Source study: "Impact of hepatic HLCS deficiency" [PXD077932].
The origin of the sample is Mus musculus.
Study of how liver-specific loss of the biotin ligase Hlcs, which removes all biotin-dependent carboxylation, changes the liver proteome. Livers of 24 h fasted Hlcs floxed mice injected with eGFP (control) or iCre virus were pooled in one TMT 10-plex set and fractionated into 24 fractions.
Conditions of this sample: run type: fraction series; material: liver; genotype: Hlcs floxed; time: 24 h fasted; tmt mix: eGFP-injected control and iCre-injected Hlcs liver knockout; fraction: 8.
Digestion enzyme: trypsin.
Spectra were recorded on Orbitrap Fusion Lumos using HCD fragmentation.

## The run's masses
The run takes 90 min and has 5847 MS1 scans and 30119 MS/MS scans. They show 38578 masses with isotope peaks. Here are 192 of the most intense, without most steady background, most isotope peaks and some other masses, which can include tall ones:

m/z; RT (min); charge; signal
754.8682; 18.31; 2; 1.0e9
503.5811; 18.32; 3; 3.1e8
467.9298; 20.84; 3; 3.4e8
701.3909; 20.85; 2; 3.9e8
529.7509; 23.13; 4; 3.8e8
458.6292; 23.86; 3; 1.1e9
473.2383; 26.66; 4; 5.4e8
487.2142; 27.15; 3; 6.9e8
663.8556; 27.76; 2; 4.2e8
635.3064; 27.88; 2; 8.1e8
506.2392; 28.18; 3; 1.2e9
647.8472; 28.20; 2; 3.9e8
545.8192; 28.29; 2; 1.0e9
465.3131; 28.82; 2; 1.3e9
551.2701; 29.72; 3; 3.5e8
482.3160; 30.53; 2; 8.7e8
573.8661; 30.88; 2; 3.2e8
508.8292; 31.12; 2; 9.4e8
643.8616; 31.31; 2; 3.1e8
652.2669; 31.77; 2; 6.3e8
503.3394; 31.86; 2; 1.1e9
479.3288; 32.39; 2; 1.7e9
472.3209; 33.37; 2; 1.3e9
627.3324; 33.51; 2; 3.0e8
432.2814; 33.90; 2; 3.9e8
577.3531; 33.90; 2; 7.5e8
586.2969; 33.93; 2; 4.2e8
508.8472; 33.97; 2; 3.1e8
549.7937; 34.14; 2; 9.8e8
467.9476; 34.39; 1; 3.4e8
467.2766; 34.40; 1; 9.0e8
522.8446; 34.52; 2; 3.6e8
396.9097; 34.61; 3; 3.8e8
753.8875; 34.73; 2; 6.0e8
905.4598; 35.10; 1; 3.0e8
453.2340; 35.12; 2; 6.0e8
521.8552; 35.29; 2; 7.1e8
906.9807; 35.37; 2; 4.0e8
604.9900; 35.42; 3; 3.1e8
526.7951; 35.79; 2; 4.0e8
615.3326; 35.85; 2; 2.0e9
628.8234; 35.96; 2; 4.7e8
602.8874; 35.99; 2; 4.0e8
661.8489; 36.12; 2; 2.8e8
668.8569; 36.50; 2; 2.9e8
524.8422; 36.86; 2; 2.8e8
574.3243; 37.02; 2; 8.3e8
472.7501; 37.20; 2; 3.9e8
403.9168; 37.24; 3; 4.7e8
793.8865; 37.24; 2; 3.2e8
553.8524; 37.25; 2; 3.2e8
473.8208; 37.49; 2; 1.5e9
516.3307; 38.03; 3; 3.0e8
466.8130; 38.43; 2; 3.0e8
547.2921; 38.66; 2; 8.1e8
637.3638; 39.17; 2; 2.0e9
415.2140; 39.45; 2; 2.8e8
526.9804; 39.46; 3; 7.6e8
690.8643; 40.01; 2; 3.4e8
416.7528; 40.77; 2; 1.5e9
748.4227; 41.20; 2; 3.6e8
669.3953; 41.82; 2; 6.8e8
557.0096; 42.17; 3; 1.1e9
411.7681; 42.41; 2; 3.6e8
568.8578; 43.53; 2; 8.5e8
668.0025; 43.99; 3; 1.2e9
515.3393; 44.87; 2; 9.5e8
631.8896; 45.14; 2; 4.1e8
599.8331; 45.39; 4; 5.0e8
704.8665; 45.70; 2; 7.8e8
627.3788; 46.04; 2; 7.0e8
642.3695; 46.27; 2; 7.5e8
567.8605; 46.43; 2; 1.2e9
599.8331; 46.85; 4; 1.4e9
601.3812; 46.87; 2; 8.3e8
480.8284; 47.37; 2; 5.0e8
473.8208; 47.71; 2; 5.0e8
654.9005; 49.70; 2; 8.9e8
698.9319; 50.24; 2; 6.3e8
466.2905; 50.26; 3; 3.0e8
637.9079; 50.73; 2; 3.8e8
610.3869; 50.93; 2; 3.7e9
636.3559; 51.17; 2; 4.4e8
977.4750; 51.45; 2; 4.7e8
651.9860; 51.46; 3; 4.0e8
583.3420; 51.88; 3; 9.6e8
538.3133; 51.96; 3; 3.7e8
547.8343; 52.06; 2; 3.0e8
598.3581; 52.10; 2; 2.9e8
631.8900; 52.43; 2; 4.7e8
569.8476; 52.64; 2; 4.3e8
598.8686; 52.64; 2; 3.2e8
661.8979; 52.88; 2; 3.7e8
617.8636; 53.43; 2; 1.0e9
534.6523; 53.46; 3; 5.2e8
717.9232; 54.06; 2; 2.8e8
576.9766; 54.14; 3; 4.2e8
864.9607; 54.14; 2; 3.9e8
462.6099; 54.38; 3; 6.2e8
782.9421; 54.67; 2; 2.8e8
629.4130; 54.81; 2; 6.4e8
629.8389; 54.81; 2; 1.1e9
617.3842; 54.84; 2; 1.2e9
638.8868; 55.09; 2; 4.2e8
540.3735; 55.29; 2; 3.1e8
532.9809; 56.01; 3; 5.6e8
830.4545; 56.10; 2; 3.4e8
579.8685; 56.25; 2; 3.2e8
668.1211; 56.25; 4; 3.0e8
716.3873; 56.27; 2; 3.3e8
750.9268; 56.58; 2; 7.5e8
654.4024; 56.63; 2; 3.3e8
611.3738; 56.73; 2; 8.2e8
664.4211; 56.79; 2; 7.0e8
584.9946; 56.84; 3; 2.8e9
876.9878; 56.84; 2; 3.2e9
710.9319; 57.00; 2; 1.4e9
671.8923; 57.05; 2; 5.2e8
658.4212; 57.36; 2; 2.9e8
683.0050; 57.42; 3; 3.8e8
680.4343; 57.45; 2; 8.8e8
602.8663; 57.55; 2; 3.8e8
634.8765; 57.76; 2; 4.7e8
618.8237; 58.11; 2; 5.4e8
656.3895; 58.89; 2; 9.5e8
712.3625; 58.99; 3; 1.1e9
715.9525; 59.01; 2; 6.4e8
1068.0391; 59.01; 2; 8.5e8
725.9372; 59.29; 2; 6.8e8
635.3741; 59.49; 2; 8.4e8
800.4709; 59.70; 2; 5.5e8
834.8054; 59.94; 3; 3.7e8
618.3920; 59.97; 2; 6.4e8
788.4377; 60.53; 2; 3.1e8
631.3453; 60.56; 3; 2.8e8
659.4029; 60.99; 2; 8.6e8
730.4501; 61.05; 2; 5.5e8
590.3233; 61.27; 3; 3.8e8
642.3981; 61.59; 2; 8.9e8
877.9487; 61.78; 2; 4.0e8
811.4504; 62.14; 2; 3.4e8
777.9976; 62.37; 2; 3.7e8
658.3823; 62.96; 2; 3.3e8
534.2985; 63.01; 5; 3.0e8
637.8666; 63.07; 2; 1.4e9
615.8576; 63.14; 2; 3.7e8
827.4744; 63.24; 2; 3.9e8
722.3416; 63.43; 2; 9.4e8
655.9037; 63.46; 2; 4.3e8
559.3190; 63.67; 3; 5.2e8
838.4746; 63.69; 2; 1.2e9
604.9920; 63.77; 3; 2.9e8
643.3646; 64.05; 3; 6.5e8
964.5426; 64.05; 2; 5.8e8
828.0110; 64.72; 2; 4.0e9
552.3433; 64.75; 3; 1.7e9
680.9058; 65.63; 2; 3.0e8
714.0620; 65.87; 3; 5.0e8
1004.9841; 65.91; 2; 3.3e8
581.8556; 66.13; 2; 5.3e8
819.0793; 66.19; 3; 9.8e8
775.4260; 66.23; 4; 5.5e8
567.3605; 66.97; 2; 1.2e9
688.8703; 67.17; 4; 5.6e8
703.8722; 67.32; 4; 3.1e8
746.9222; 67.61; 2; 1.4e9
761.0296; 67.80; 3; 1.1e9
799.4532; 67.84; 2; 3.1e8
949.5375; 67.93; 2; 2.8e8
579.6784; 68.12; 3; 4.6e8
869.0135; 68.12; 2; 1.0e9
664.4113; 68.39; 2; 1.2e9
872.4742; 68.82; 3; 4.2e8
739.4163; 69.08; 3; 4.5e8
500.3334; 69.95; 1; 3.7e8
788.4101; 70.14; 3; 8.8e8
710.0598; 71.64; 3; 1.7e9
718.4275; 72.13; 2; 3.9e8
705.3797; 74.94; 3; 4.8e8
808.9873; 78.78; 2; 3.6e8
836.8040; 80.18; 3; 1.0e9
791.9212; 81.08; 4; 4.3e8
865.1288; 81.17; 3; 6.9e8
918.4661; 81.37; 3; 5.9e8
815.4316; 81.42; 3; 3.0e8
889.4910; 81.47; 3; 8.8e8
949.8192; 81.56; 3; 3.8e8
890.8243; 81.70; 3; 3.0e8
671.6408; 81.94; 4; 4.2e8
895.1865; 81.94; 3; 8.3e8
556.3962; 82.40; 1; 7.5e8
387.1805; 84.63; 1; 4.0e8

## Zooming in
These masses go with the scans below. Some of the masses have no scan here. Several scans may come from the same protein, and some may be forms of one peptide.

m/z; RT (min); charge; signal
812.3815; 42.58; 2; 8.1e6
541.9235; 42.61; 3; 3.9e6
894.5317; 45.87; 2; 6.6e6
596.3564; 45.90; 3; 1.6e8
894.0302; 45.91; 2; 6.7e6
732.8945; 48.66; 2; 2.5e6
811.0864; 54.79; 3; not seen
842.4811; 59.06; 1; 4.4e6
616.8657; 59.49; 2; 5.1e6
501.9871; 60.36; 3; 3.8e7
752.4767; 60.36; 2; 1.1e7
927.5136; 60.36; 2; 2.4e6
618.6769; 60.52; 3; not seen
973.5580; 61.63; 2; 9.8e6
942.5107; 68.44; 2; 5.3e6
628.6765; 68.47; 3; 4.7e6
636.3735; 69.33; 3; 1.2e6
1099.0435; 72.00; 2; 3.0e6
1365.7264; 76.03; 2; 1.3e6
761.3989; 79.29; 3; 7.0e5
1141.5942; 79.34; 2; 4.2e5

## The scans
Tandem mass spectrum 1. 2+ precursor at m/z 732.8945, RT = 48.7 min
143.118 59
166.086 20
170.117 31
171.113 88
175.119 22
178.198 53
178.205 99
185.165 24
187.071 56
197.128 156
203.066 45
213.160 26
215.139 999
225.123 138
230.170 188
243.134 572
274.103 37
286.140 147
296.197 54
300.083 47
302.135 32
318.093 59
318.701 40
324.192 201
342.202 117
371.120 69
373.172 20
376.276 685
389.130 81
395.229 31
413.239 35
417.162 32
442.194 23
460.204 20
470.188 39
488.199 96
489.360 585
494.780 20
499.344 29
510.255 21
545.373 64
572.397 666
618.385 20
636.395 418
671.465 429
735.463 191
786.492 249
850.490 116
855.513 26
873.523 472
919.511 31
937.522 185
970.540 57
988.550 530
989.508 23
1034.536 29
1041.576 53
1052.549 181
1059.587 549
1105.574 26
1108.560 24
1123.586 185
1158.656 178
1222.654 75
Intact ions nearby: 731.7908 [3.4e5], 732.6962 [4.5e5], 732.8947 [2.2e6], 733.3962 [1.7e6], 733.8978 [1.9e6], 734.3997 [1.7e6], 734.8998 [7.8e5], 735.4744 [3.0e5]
Hits:
  EIVADSDVM[Oxidation]LK[TMT6plex] (0.99)
Assigned peaks: 143.118 is internal VA-CO; 171.113 is internal VA; 185.165 is internal IV-CO; 187.071 is internal AD; 203.066 is internal DS; 213.160 is internal IV; 215.139 is a2; 225.123 is b2-H2O; 230.170 is whole tag; 243.134 is b2; 274.103 is internal ADS; 286.140 is internal VAD; 300.083 is internal DSD-H2O; 302.135 is internal SDV; 318.093 is internal DSD; 324.192 is b3-H2O; 342.202 is b3; 373.172 is internal VADS; 376.276 is y1; 389.130 is internal ADSD; 395.229 is b4-H2O; 413.239 is b4; 417.162 is internal DSDV; 489.360 is y2; 510.255 is b5-H2O; 572.397 is y3-CH4SO; 618.385 is y3-H2O; 636.395 is y3; 671.465 is y4-CH4SO; 735.463 is y4; 786.492 is y5-CH4SO; 850.490 is y5; 873.523 is y6-CH4SO; 919.511 is y6-H2O; 937.522 is y6; 988.550 is y7-CH4SO; 1034.536 is y7-H2O; 1052.549 is y7; 1059.587 is y8-CH4SO; 1105.574 is y8-H2O; 1123.586 is y8; 1158.656 is y9-CH4SO; 1222.654 is y9

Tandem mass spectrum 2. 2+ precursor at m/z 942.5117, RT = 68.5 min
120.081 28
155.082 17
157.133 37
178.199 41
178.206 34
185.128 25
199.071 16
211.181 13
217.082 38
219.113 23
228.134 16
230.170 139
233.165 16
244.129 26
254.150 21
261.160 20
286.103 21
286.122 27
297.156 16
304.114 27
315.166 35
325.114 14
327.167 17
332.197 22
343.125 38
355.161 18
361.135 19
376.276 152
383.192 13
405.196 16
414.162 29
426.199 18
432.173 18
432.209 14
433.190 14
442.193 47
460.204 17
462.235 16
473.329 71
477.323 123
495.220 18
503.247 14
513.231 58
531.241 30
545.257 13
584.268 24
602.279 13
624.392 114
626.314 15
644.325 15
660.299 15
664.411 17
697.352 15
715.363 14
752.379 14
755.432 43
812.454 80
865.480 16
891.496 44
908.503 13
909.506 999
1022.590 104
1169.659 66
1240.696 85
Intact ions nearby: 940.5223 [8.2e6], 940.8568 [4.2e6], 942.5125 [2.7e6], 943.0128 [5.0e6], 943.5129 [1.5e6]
Hits:
  AISESGVAFIPGMFTK[TMT6plex] (0.99)
Assigned peaks: 120.081 is F immonium; 155.082 is internal PG; 157.133 is a2; 185.128 is b2; 199.071 is internal SE-H2O; 217.082 is internal SE; 219.113 is internal AF; 228.134 is internal GVA; 230.170 is whole tag; 233.165 is internal FI-CO; 244.129 is internal SGV; 254.150 is b3-H2O; 261.160 is internal FI; 286.103 is internal SES-H2O; 286.122 is internal PGM; 304.114 is internal SES; 315.166 is internal SGVA; 332.197 is internal AFI; 361.135 is internal SESG; 376.276 is y1; 383.192 is b4-H2O; 433.190 is internal PGMF; 477.323 is y2; 545.257 is b6; 624.392 is y3; 626.314 is b7-H2O; 644.325 is b7; 697.352 is b8-H2O; 715.363 is b8; 755.432 is y4; 812.454 is y5; 891.496 is y6-H2O; 909.506 is y6; 1022.590 is y7; 1169.659 is y8; 1240.696 is y9

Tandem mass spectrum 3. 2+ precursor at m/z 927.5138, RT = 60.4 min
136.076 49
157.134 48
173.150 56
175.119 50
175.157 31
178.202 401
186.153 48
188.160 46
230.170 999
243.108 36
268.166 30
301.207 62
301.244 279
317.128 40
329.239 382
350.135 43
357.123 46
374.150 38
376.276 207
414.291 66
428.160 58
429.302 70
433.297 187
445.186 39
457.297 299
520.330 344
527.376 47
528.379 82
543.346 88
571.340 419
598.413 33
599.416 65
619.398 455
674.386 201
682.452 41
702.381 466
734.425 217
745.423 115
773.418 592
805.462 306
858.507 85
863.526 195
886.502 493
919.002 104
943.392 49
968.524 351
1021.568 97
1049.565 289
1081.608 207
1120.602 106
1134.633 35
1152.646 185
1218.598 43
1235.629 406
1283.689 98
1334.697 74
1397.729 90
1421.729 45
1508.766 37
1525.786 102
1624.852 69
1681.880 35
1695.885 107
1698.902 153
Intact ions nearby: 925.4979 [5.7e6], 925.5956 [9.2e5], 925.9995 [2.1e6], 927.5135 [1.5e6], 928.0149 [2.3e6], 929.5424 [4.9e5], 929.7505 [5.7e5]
Hits:
  [TMT6plex]-VQNMALYADVSGK[TMT6plex] (0.99)
Assigned peaks: 136.076 is Y immonium; 230.170 is whole tag; 243.108 is internal QN; 301.244 is a1; 317.128 is internal NMA; 329.239 is b1; 350.135 is internal YAD; 374.150 is internal QNM; 376.276 is y1; 429.302 is a2; 433.297 is y2; 445.186 is internal QNMA; 457.297 is b2; 520.330 is y3; 543.346 is a3; 571.340 is b3; 619.398 is y4; 674.386 is a4; 702.381 is b4; 734.425 is y5; 745.423 is a5; 773.418 is b5; 805.462 is y6; 858.507 is a6; 886.502 is b6; 919.002 is precursor-NH3 2+; 968.524 is y7; 1021.568 is a7; 1049.565 is b7; 1081.608 is y8; 1120.602 is b8; 1134.633 is y9-H2O; 1152.646 is y9; 1218.598 is b9-NH3; 1235.629 is b9; 1283.689 is y10; 1334.697 is b10; 1397.729 is y11; 1421.729 is b11; 1508.766 is y12-NH3; 1525.786 is y12

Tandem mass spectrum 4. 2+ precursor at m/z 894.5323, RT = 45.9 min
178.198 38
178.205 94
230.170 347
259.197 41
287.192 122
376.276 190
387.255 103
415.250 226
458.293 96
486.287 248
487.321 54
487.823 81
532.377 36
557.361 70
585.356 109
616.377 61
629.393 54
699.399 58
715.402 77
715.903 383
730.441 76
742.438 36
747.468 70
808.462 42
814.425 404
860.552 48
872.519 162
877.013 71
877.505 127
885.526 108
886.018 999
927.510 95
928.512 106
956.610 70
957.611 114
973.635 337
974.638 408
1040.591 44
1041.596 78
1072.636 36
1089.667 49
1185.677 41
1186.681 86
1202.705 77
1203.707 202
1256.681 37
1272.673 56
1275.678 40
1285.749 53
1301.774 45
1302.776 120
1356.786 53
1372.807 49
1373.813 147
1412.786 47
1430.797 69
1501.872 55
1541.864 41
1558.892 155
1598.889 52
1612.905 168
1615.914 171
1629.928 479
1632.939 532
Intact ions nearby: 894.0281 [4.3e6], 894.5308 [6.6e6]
Hits:
  [TMT6plex]-GQAVNDLITNRK[TMT6plex] with an M+1 precursor (0.99)
Assigned peaks: 230.170 is whole tag; 259.197 is a1; 287.192 is b1; 376.276 is y1; 387.255 is a2; 415.250 is b2; 458.293 is a3; 486.287 is b3; 487.321 is y6 2+; 487.823 is y6 2+ isotope; 532.377 is y2; 557.361 is a4; 585.356 is b4; 629.393 is y3-NH3; 699.399 is b5; 730.441 is y4-NH3; 747.468 is y4; 814.425 is b6; 860.552 is y5; 885.526 is precursor-NH3 2+; 927.510 is b7; 928.512 is b7 isotope; 956.610 is y6-NH3; 957.611 is y6-NH3 isotope; 973.635 is y6; 974.638 is y6 isotope; 1040.591 is b8; 1041.596 is b8 isotope; 1185.677 is y8-NH3; 1186.681 is y8-NH3 isotope; 1202.705 is y8; 1203.707 is y8 isotope; 1301.774 is y9; 1302.776 is y9 isotope; 1372.807 is y10; 1373.813 is y10 isotope

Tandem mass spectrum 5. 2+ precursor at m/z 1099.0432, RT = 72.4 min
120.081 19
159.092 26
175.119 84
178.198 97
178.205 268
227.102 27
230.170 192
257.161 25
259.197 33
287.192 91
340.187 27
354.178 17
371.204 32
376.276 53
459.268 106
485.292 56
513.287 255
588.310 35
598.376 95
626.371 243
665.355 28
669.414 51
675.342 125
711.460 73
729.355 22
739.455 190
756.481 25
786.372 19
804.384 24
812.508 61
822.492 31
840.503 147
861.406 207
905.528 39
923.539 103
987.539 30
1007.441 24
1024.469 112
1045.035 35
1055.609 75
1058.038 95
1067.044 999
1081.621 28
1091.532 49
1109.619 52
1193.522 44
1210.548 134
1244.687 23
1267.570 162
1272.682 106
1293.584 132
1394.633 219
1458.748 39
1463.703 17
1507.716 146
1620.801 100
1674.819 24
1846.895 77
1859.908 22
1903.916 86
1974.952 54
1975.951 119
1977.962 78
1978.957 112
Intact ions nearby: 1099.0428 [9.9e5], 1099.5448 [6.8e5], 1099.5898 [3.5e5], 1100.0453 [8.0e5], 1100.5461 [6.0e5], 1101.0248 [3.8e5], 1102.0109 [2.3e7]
Hits: unknown

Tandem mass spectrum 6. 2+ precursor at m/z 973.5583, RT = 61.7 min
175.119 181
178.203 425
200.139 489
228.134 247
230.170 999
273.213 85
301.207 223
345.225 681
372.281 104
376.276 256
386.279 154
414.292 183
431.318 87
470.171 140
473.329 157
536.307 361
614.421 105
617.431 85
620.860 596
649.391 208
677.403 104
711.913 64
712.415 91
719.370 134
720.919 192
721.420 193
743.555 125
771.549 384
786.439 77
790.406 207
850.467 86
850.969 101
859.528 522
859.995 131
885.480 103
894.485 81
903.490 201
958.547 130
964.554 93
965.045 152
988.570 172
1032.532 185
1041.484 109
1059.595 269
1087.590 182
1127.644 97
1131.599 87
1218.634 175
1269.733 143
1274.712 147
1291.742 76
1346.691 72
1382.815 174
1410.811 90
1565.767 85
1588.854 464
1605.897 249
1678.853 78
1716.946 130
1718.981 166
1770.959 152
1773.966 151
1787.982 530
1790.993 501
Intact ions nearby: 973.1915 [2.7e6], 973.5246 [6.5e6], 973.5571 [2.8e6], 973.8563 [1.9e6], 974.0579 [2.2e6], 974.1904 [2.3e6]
Hits:
  NILGGTVFREPIIC[Carbamidomethyl]K[TMT6plex] (0.99)
Assigned peaks: 200.139 is a2; 228.134 is b2; 230.170 is whole tag; 376.276 is y1; 536.307 is y2; 649.391 is y3; 859.528 is y5; 859.995 is y13 2+; 958.547 is b9; 964.554 is precursor-H2O 2+; 965.045 is precursor-NH3 2+; 988.570 is y6; 1059.595 is a10; 1087.590 is b10; 1127.644 is y7-NH3; 1274.712 is y8-NH3; 1291.742 is y8; 1382.815 is a13; 1410.811 is b13; 1605.897 is y12; 1718.981 is y13

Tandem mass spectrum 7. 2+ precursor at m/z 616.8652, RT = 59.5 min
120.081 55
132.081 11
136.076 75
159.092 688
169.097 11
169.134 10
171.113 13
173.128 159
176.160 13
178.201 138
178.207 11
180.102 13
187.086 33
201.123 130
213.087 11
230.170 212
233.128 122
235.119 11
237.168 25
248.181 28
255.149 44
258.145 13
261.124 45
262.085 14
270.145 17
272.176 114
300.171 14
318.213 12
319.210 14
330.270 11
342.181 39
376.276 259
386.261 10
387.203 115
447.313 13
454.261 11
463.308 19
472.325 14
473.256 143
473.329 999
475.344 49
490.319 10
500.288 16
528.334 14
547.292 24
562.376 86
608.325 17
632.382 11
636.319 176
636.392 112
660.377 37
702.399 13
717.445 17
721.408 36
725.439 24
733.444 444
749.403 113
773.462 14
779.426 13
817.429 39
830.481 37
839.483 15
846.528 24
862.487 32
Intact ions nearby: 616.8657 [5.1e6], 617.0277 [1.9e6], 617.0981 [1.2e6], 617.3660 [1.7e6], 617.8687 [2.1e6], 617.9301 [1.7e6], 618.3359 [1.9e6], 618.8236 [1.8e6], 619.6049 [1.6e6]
Hits:
  TVWIPYPK[TMT6plex] (0.99)
Assigned peaks: 136.076 is Y immonium; 159.092 is W immonium; 173.128 is a2; 201.123 is b2; 230.170 is whole tag; 233.128 is internal PY-CO; 261.124 is internal PY; 272.176 is internal WI-CO; 300.171 is internal WI; 376.276 is y1; 387.203 is b3; 473.329 is y2; 500.288 is b4; 636.392 is y3; 733.444 is y4; 846.528 is y5

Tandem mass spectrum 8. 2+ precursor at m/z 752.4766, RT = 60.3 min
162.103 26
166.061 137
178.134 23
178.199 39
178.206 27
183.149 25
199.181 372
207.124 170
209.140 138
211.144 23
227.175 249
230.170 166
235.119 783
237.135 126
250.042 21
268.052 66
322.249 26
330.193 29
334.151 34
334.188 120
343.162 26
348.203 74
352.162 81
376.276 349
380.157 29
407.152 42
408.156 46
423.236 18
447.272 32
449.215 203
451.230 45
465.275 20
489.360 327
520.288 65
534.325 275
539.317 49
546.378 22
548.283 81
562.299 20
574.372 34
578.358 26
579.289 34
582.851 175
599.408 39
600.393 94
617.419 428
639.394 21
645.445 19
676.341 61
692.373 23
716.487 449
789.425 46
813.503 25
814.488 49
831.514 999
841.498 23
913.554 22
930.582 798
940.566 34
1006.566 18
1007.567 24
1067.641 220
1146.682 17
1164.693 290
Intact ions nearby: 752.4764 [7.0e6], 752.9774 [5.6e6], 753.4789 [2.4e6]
Hits:
  LILPHVDVQLK[TMT6plex] (0.99)
Assigned peaks: 183.149 is internal LP-CO; 199.181 is a2; 207.124 is internal PH-CO; 209.140 is internal HV-CO; 211.144 is internal LP; 227.175 is b2; 230.170 is whole tag; 235.119 is internal PH; 237.135 is internal HV; 322.249 is b3-H2O; 334.188 is internal PHV; 343.162 is internal DVQ; 348.203 is internal LPH; 352.162 is internal HVD; 376.276 is y1; 447.272 is internal LPHV; 449.215 is internal PHVD; 451.230 is internal HVDV; 489.360 is y2; 534.325 is y7 2+; 546.378 is a5; 548.283 is internal PHVDV; 574.372 is b5; 582.851 is y8 2+; 599.408 is y3-H2O; 600.393 is y3-NH3; 617.419 is y3; 639.394 is y9 2+; 676.341 is internal PHVDVQ; 716.487 is y4; 813.503 is y5-H2O; 814.488 is y5-NH3; 831.514 is y5; 913.554 is y6-NH3; 930.582 is y6; 1067.641 is y7; 1146.682 is y8-H2O; 1164.693 is y8

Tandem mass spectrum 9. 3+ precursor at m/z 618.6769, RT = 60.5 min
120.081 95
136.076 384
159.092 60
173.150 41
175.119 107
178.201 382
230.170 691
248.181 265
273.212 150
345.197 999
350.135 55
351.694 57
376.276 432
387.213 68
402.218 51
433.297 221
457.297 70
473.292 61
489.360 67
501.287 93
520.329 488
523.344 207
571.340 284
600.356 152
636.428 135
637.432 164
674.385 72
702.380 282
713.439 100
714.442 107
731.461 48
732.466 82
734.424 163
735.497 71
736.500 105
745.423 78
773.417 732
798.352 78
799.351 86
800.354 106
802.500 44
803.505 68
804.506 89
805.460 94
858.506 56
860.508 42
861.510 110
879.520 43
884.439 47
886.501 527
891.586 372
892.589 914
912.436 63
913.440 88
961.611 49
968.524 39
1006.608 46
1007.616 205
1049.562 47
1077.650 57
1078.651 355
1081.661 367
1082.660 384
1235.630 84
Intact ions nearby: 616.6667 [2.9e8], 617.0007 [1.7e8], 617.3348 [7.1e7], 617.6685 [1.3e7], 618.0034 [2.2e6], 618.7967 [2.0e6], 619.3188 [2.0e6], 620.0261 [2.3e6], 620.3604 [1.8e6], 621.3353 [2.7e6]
Same neutral mass as scan 3, at another charge and at about the same time. Recurring here: scan 3's b7, b9, y1, y2, y3, y5, y6 and y7.
Hits:
  [TMT6plex]-VQNMALYADVSGK[TMT6plex] (0.99)
Assigned peaks: 136.076 is Y immonium; 230.170 is whole tag; 350.135 is internal YAD; 376.276 is y1; 433.297 is y2; 457.297 is b2; 520.329 is y3; 571.340 is b3; 674.385 is a4; 702.380 is b4; 734.424 is y5; 745.423 is a5; 773.417 is b5; 805.460 is y6; 858.506 is a6; 886.501 is b6; 968.524 is y7; 1049.562 is b7; 1235.630 is b9
Probable second peptide in the scan: [TMT6plex]-DGVVLFK[TMT6plex] [z=2] - 402.218 is b2; 501.287 is b3; 523.344 is y2; 600.356 is b4; 636.428 is y3; 713.439 is b5; 735.497 is y4; 860.508 is b6; 891.586 is y6

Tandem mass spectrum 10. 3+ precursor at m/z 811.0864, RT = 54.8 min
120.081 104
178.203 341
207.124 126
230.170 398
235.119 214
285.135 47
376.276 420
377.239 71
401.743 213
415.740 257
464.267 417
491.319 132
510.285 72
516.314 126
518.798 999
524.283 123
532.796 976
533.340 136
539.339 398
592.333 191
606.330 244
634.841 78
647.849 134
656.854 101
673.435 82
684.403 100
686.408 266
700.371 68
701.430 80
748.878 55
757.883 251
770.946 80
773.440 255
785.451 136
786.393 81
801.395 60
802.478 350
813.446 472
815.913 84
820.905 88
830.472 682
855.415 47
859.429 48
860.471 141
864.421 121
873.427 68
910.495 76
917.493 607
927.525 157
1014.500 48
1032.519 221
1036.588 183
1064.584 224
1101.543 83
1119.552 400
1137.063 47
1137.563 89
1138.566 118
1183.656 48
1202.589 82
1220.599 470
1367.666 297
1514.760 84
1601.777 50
Hits:
  [TMT6plex]-FRPAEPHFTSDGSSFYK[TMT6plex] (0.99)
Assigned peaks: 120.081 is F immonium; 207.124 is internal PH-CO; 230.170 is whole tag; 235.119 is internal PH; 285.135 is internal HF; 376.276 is y1; 377.239 is b1; 415.740 is b5 2+; 464.267 is b6 2+; 516.314 is b2-NH3; 524.283 is b7-NH3 2+; 532.796 is b7 2+; 533.340 is b2; 539.339 is y2; 606.330 is b8 2+; 647.849 is b9-H2O 2+; 656.854 is b9 2+; 673.435 is a4; 684.403 is b4-NH3; 686.408 is y3; 700.371 is b10 2+; 701.430 is b4; 748.878 is b11-H2O 2+; 757.883 is b11 2+; 773.440 is y4; 786.393 is b12 2+; 801.395 is y12 2+; 802.478 is a5; 813.446 is b5-NH3; 820.905 is b13-H2O 2+; 830.472 is b5; 860.471 is y5; 864.421 is b14-H2O 2+; 873.427 is b14 2+; 910.495 is b6-NH3; 917.493 is y6; 927.525 is b6; 1032.519 is y7; 1036.588 is a7; 1064.584 is b7; 1101.543 is y8-H2O; 1119.552 is y8; 1202.589 is y9-H2O; 1220.599 is y9; 1367.666 is y10; 1514.760 is b11; 1601.777 is y12

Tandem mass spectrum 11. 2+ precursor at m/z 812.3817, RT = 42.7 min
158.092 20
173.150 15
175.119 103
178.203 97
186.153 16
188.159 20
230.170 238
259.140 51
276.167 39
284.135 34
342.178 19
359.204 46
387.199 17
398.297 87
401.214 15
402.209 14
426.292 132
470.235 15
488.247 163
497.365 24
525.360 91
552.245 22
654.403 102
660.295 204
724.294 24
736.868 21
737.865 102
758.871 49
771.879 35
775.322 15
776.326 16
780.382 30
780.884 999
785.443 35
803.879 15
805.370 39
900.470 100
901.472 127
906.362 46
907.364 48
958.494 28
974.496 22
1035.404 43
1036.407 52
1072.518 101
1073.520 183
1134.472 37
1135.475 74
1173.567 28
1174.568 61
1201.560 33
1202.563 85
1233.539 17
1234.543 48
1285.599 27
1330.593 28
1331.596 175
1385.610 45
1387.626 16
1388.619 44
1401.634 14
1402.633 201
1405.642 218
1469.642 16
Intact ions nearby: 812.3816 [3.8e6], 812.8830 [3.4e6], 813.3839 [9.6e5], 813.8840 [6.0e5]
Hits:
  [TMT6plex]-PVVEMDGDEM[Oxidation]TR (0.99)
Assigned peaks: 158.092 is y1-NH3; 175.119 is y1; 230.170 is whole tag; 259.140 is y2-NH3; 276.167 is y2; 359.204 is y3-CH4SO; 398.297 is a2; 426.292 is b2; 488.247 is y4-CH4SO; 497.365 is a3; 525.360 is b3; 552.245 is y4; 654.403 is b4; 660.295 is y6-CH4SO; 724.294 is y6; 775.322 is y7-CH4SO; 780.382 is precursor-CH4SO 2+; 785.443 is b5; 900.470 is b6; 906.362 is y8-CH4SO; 907.364 is y8-CH4SO isotope; 1035.404 is y9-CH4SO; 1036.407 is y9-CH4SO isotope; 1072.518 is b8; 1134.472 is y10-CH4SO; 1173.567 is a9; 1201.560 is b9; 1233.539 is y11-CH4SO; 1330.593 is b10-H2O

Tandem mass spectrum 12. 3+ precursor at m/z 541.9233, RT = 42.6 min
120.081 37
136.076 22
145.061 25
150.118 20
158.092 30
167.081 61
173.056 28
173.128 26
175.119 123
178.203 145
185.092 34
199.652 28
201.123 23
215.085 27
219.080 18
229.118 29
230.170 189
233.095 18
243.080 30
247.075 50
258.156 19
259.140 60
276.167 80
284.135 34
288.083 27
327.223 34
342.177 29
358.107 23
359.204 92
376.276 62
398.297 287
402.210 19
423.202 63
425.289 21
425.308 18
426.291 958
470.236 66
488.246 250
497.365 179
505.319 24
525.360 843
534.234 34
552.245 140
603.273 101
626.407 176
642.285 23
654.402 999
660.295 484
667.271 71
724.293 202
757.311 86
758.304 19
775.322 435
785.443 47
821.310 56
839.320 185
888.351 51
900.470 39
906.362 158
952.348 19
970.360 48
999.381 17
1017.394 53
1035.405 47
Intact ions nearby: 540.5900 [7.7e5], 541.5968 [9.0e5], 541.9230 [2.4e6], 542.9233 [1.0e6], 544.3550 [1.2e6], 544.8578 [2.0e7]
The same neutral mass as scan 11, in a different charge state and at about the same time. Shared peaks include that scan's b3, b4, b5, b6, y1, y2, y4 and y6.
Hits:
  [TMT6plex]-PVVEMDGDEM[Oxidation]TR (0.99)
Assigned peaks: 145.061 is internal DG-CO; 158.092 is y1-NH3; 173.056 is internal DG; 175.119 is y1; 201.123 is internal VE-CO; 219.080 is internal MD-CO; 229.118 is internal VE; 230.170 is whole tag; 247.075 is internal MD; 258.156 is y2-H2O; 259.140 is y2-NH3; 276.167 is y2; 288.083 is internal DGD; 327.223 is b1; 359.204 is y3-CH4SO; 398.297 is a2; 423.202 is y3; 426.291 is b2; 488.246 is y4-CH4SO; 497.365 is a3; 525.360 is b3; 534.234 is y4-H2O; 552.245 is y4; 603.273 is y5-CH4SO; 626.407 is a4; 654.402 is b4; 660.295 is y6-CH4SO; 667.271 is y5; 724.293 is y6; 775.322 is y7-CH4SO; 785.443 is b5; 821.310 is y7-H2O; 839.320 is y7; 900.470 is b6; 906.362 is y8-CH4SO; 952.348 is y8-H2O; 970.360 is y8; 1035.405 is y9-CH4SO

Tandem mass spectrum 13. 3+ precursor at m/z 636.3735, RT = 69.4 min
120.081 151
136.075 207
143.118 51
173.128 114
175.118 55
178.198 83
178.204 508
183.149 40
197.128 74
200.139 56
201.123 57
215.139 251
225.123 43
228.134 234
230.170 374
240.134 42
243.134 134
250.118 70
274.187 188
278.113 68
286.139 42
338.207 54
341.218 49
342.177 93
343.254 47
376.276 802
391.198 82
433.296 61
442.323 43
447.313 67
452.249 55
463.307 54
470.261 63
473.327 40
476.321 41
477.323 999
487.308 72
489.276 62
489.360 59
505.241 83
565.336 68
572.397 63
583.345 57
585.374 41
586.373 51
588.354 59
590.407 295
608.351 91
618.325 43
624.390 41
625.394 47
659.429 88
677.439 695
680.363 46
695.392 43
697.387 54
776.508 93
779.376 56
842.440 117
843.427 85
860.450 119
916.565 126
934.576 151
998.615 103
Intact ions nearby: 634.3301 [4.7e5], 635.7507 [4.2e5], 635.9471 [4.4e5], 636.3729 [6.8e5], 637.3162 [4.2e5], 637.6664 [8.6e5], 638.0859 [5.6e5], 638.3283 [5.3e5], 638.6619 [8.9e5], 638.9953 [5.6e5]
Hits:
  ELINLNYIGTVSLTK[TMT6plex] (0.99)
Assigned peaks: 136.075 is Y immonium; 173.128 is internal TV-CO; 200.139 is internal IN-CO; 201.123 is internal TV; 215.139 is a2; 225.123 is b2-H2O; 228.134 is internal IN; 230.170 is whole tag; 243.134 is b2; 250.118 is internal NY-CO; 278.113 is internal NY; 338.207 is b3-H2O; 341.218 is internal LIN; 342.177 is internal NLN; 376.276 is y1; 391.198 is internal LNY; 452.249 is b4-H2O; 470.261 is b4; 477.323 is y2; 505.241 is internal NLNY; 565.336 is b5-H2O; 572.397 is y3-H2O; 583.345 is b5; 590.407 is y3; 659.429 is y4-H2O; 677.439 is y4; 680.363 is b6-NH3; 697.387 is b6; 776.508 is y5; 842.440 is b7-H2O; 843.427 is b7-NH3; 860.450 is b7; 916.565 is y7-H2O; 934.576 is y7

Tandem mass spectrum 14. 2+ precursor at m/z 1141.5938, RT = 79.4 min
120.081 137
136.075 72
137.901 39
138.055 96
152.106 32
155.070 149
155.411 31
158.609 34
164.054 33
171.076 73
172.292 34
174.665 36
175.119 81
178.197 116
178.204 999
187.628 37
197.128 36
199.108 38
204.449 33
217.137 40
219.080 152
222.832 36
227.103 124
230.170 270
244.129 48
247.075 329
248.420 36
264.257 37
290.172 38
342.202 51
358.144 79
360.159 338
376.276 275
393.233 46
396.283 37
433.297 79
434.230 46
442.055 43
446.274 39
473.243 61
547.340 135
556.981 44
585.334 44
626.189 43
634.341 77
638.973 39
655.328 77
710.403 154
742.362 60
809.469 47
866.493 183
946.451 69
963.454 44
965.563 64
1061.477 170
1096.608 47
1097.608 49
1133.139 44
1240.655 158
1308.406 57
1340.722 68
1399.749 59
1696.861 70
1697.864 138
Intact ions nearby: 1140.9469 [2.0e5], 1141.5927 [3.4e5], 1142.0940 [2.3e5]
Hits:
  DMIILPEMVGSMVGVYNGK[TMT6plex] (0.99)
Assigned peaks: 136.075 is Y immonium; 219.080 is a2; 230.170 is whole tag; 244.129 is internal VGS; 247.075 is b2; 358.144 is internal PEM; 360.159 is b3; 376.276 is y1; 433.297 is y2; 473.243 is b4; 547.340 is y3; 710.403 is y4; 809.469 is y5; 866.493 is y6; 965.563 is y7; 1096.608 is y8; 1097.608 is y8 isotope; 1240.655 is y10; 1696.861 is y14; 1697.864 is y14 isotope

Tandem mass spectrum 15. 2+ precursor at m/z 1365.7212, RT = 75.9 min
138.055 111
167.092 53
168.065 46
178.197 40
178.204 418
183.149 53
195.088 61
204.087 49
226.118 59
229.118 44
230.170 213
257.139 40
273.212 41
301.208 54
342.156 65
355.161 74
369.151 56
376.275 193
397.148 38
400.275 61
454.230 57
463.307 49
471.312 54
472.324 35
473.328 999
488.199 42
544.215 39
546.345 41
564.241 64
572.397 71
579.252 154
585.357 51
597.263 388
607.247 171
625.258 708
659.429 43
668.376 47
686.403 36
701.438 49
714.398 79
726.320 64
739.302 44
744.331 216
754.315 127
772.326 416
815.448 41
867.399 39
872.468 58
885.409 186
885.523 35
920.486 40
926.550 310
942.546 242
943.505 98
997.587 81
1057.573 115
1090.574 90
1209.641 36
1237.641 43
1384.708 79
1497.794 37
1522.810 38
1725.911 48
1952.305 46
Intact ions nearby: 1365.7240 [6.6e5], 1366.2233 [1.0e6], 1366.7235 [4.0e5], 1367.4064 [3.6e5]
Hits:
  [TMT6plex]-AVANETGAFFFLINGPEIM[Oxidation]SK[TMT6plex] (0.90)
Assigned peaks: 230.170 is whole tag; 273.212 is a1; 301.208 is b1; 376.275 is y1; 400.275 is b2; 463.307 is y2; 471.312 is b3; 546.345 is y3-CH4SO; 585.357 is b4; 659.429 is y4-CH4SO; 686.403 is a5; 714.398 is b5; 815.448 is b6; 872.468 is b7; 885.523 is y6-CH4SO; 942.546 is y7-CH4SO; 943.505 is b8; 1090.574 is b9; 1209.641 is a10; 1237.641 is b10; 1384.708 is b11; 1497.794 is b12

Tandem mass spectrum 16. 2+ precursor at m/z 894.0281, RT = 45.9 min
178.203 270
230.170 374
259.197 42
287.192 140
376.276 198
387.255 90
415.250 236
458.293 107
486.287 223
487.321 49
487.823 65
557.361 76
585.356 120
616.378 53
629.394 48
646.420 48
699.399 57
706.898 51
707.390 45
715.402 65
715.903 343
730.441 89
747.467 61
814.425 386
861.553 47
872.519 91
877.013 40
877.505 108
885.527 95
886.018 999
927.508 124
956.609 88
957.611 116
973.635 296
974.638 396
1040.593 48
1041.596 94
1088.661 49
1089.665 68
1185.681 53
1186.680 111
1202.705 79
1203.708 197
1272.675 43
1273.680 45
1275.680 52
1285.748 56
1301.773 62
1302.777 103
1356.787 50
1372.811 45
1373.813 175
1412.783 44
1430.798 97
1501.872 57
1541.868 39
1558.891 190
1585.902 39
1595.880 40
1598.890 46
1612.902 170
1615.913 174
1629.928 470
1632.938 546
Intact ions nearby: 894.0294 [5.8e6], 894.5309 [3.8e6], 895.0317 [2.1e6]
Hits:
  [TMT6plex]-GQAVNDLITNRK[TMT6plex] (0.99)
Assigned peaks: 230.170 is whole tag; 259.197 is a1; 287.192 is b1; 376.276 is y1; 387.255 is a2; 415.250 is b2; 458.293 is a3; 486.287 is b3; 487.321 is y6 2+; 557.361 is a4; 585.356 is b4; 629.394 is y3-NH3; 646.420 is y3; 699.399 is b5; 730.441 is y4-NH3; 747.467 is y4; 814.425 is b6; 927.508 is b7; 956.609 is y6-NH3; 973.635 is y6; 1040.593 is b8; 1088.661 is y7; 1185.681 is y8-NH3; 1202.705 is y8; 1301.773 is y9; 1372.811 is y10

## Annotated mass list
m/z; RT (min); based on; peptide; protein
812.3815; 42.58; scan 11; [TMT6plex]-PVVEMDGDEM[Oxidation]TR; Idh2
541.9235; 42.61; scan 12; [TMT6plex]-PVVEMDGDEM[Oxidation]TR; Idh2
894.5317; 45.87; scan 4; [TMT6plex]-GQAVNDLITNRK[TMT6plex] with an M+1 precursor; Ces1f
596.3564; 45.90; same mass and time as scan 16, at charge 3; [TMT6plex]-GQAVNDLITNRK[TMT6plex]; Ces1f
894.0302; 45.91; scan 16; [TMT6plex]-GQAVNDLITNRK[TMT6plex]; Ces1f
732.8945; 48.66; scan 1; EIVADSDVM[Oxidation]LK[TMT6plex]; Nt5c3a
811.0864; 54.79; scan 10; [TMT6plex]-FRPAEPHFTSDGSSFYK[TMT6plex]; Dpp4
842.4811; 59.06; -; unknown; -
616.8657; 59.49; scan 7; TVWIPYPK[TMT6plex]; Dpp4
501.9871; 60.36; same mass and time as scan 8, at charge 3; LILPHVDVQLK[TMT6plex]; Idh2
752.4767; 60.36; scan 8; LILPHVDVQLK[TMT6plex]; Idh2
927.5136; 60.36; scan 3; [TMT6plex]-VQNMALYADVSGK[TMT6plex]; Ssr4
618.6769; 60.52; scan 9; [TMT6plex]-VQNMALYADVSGK[TMT6plex]; Ssr4
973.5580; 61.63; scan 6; NILGGTVFREPIIC[Carbamidomethyl]K[TMT6plex]; Idh2
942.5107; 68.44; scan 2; AISESGVAFIPGMFTK[TMT6plex]; Ces1f
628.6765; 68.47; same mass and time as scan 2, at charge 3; AISESGVAFIPGMFTK[TMT6plex]; Ces1f
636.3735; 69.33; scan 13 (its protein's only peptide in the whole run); ELINLNYIGTVSLTK[TMT6plex]; Dhrs7 (rests on one peptide)
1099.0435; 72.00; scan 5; unknown; -
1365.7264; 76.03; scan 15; [TMT6plex]-AVANETGAFFFLINGPEIM[Oxidation]SK[TMT6plex]; Vcp
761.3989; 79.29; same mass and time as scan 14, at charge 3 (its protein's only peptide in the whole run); DMIILPEMVGSMVGVYNGK[TMT6plex]; Rps15 (rests on one peptide)
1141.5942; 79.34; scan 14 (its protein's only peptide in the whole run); DMIILPEMVGSMVGVYNGK[TMT6plex]; Rps15 (rests on one peptide)

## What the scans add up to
- Scans 2, 4 and 16: 2 peptides of Carboxylesterase 1F (Ces1f, Q91WU0). These scans cover residues 94-105 and 243-258 of its 561 residues.
- Scans 6, 8, 11 and 12: 3 peptides of Isocitrate dehydrogenase [NADP], mitochondrial (Idh2, P54071). These scans cover residues 49-60, 70-80 and 141-155 of its 452 residues.
- Scans 7 and 10: 2 peptides of Dipeptidyl peptidase 4 (Dpp4, P28843). These scans cover residues 245-252 and 351-367 of its 760 residues.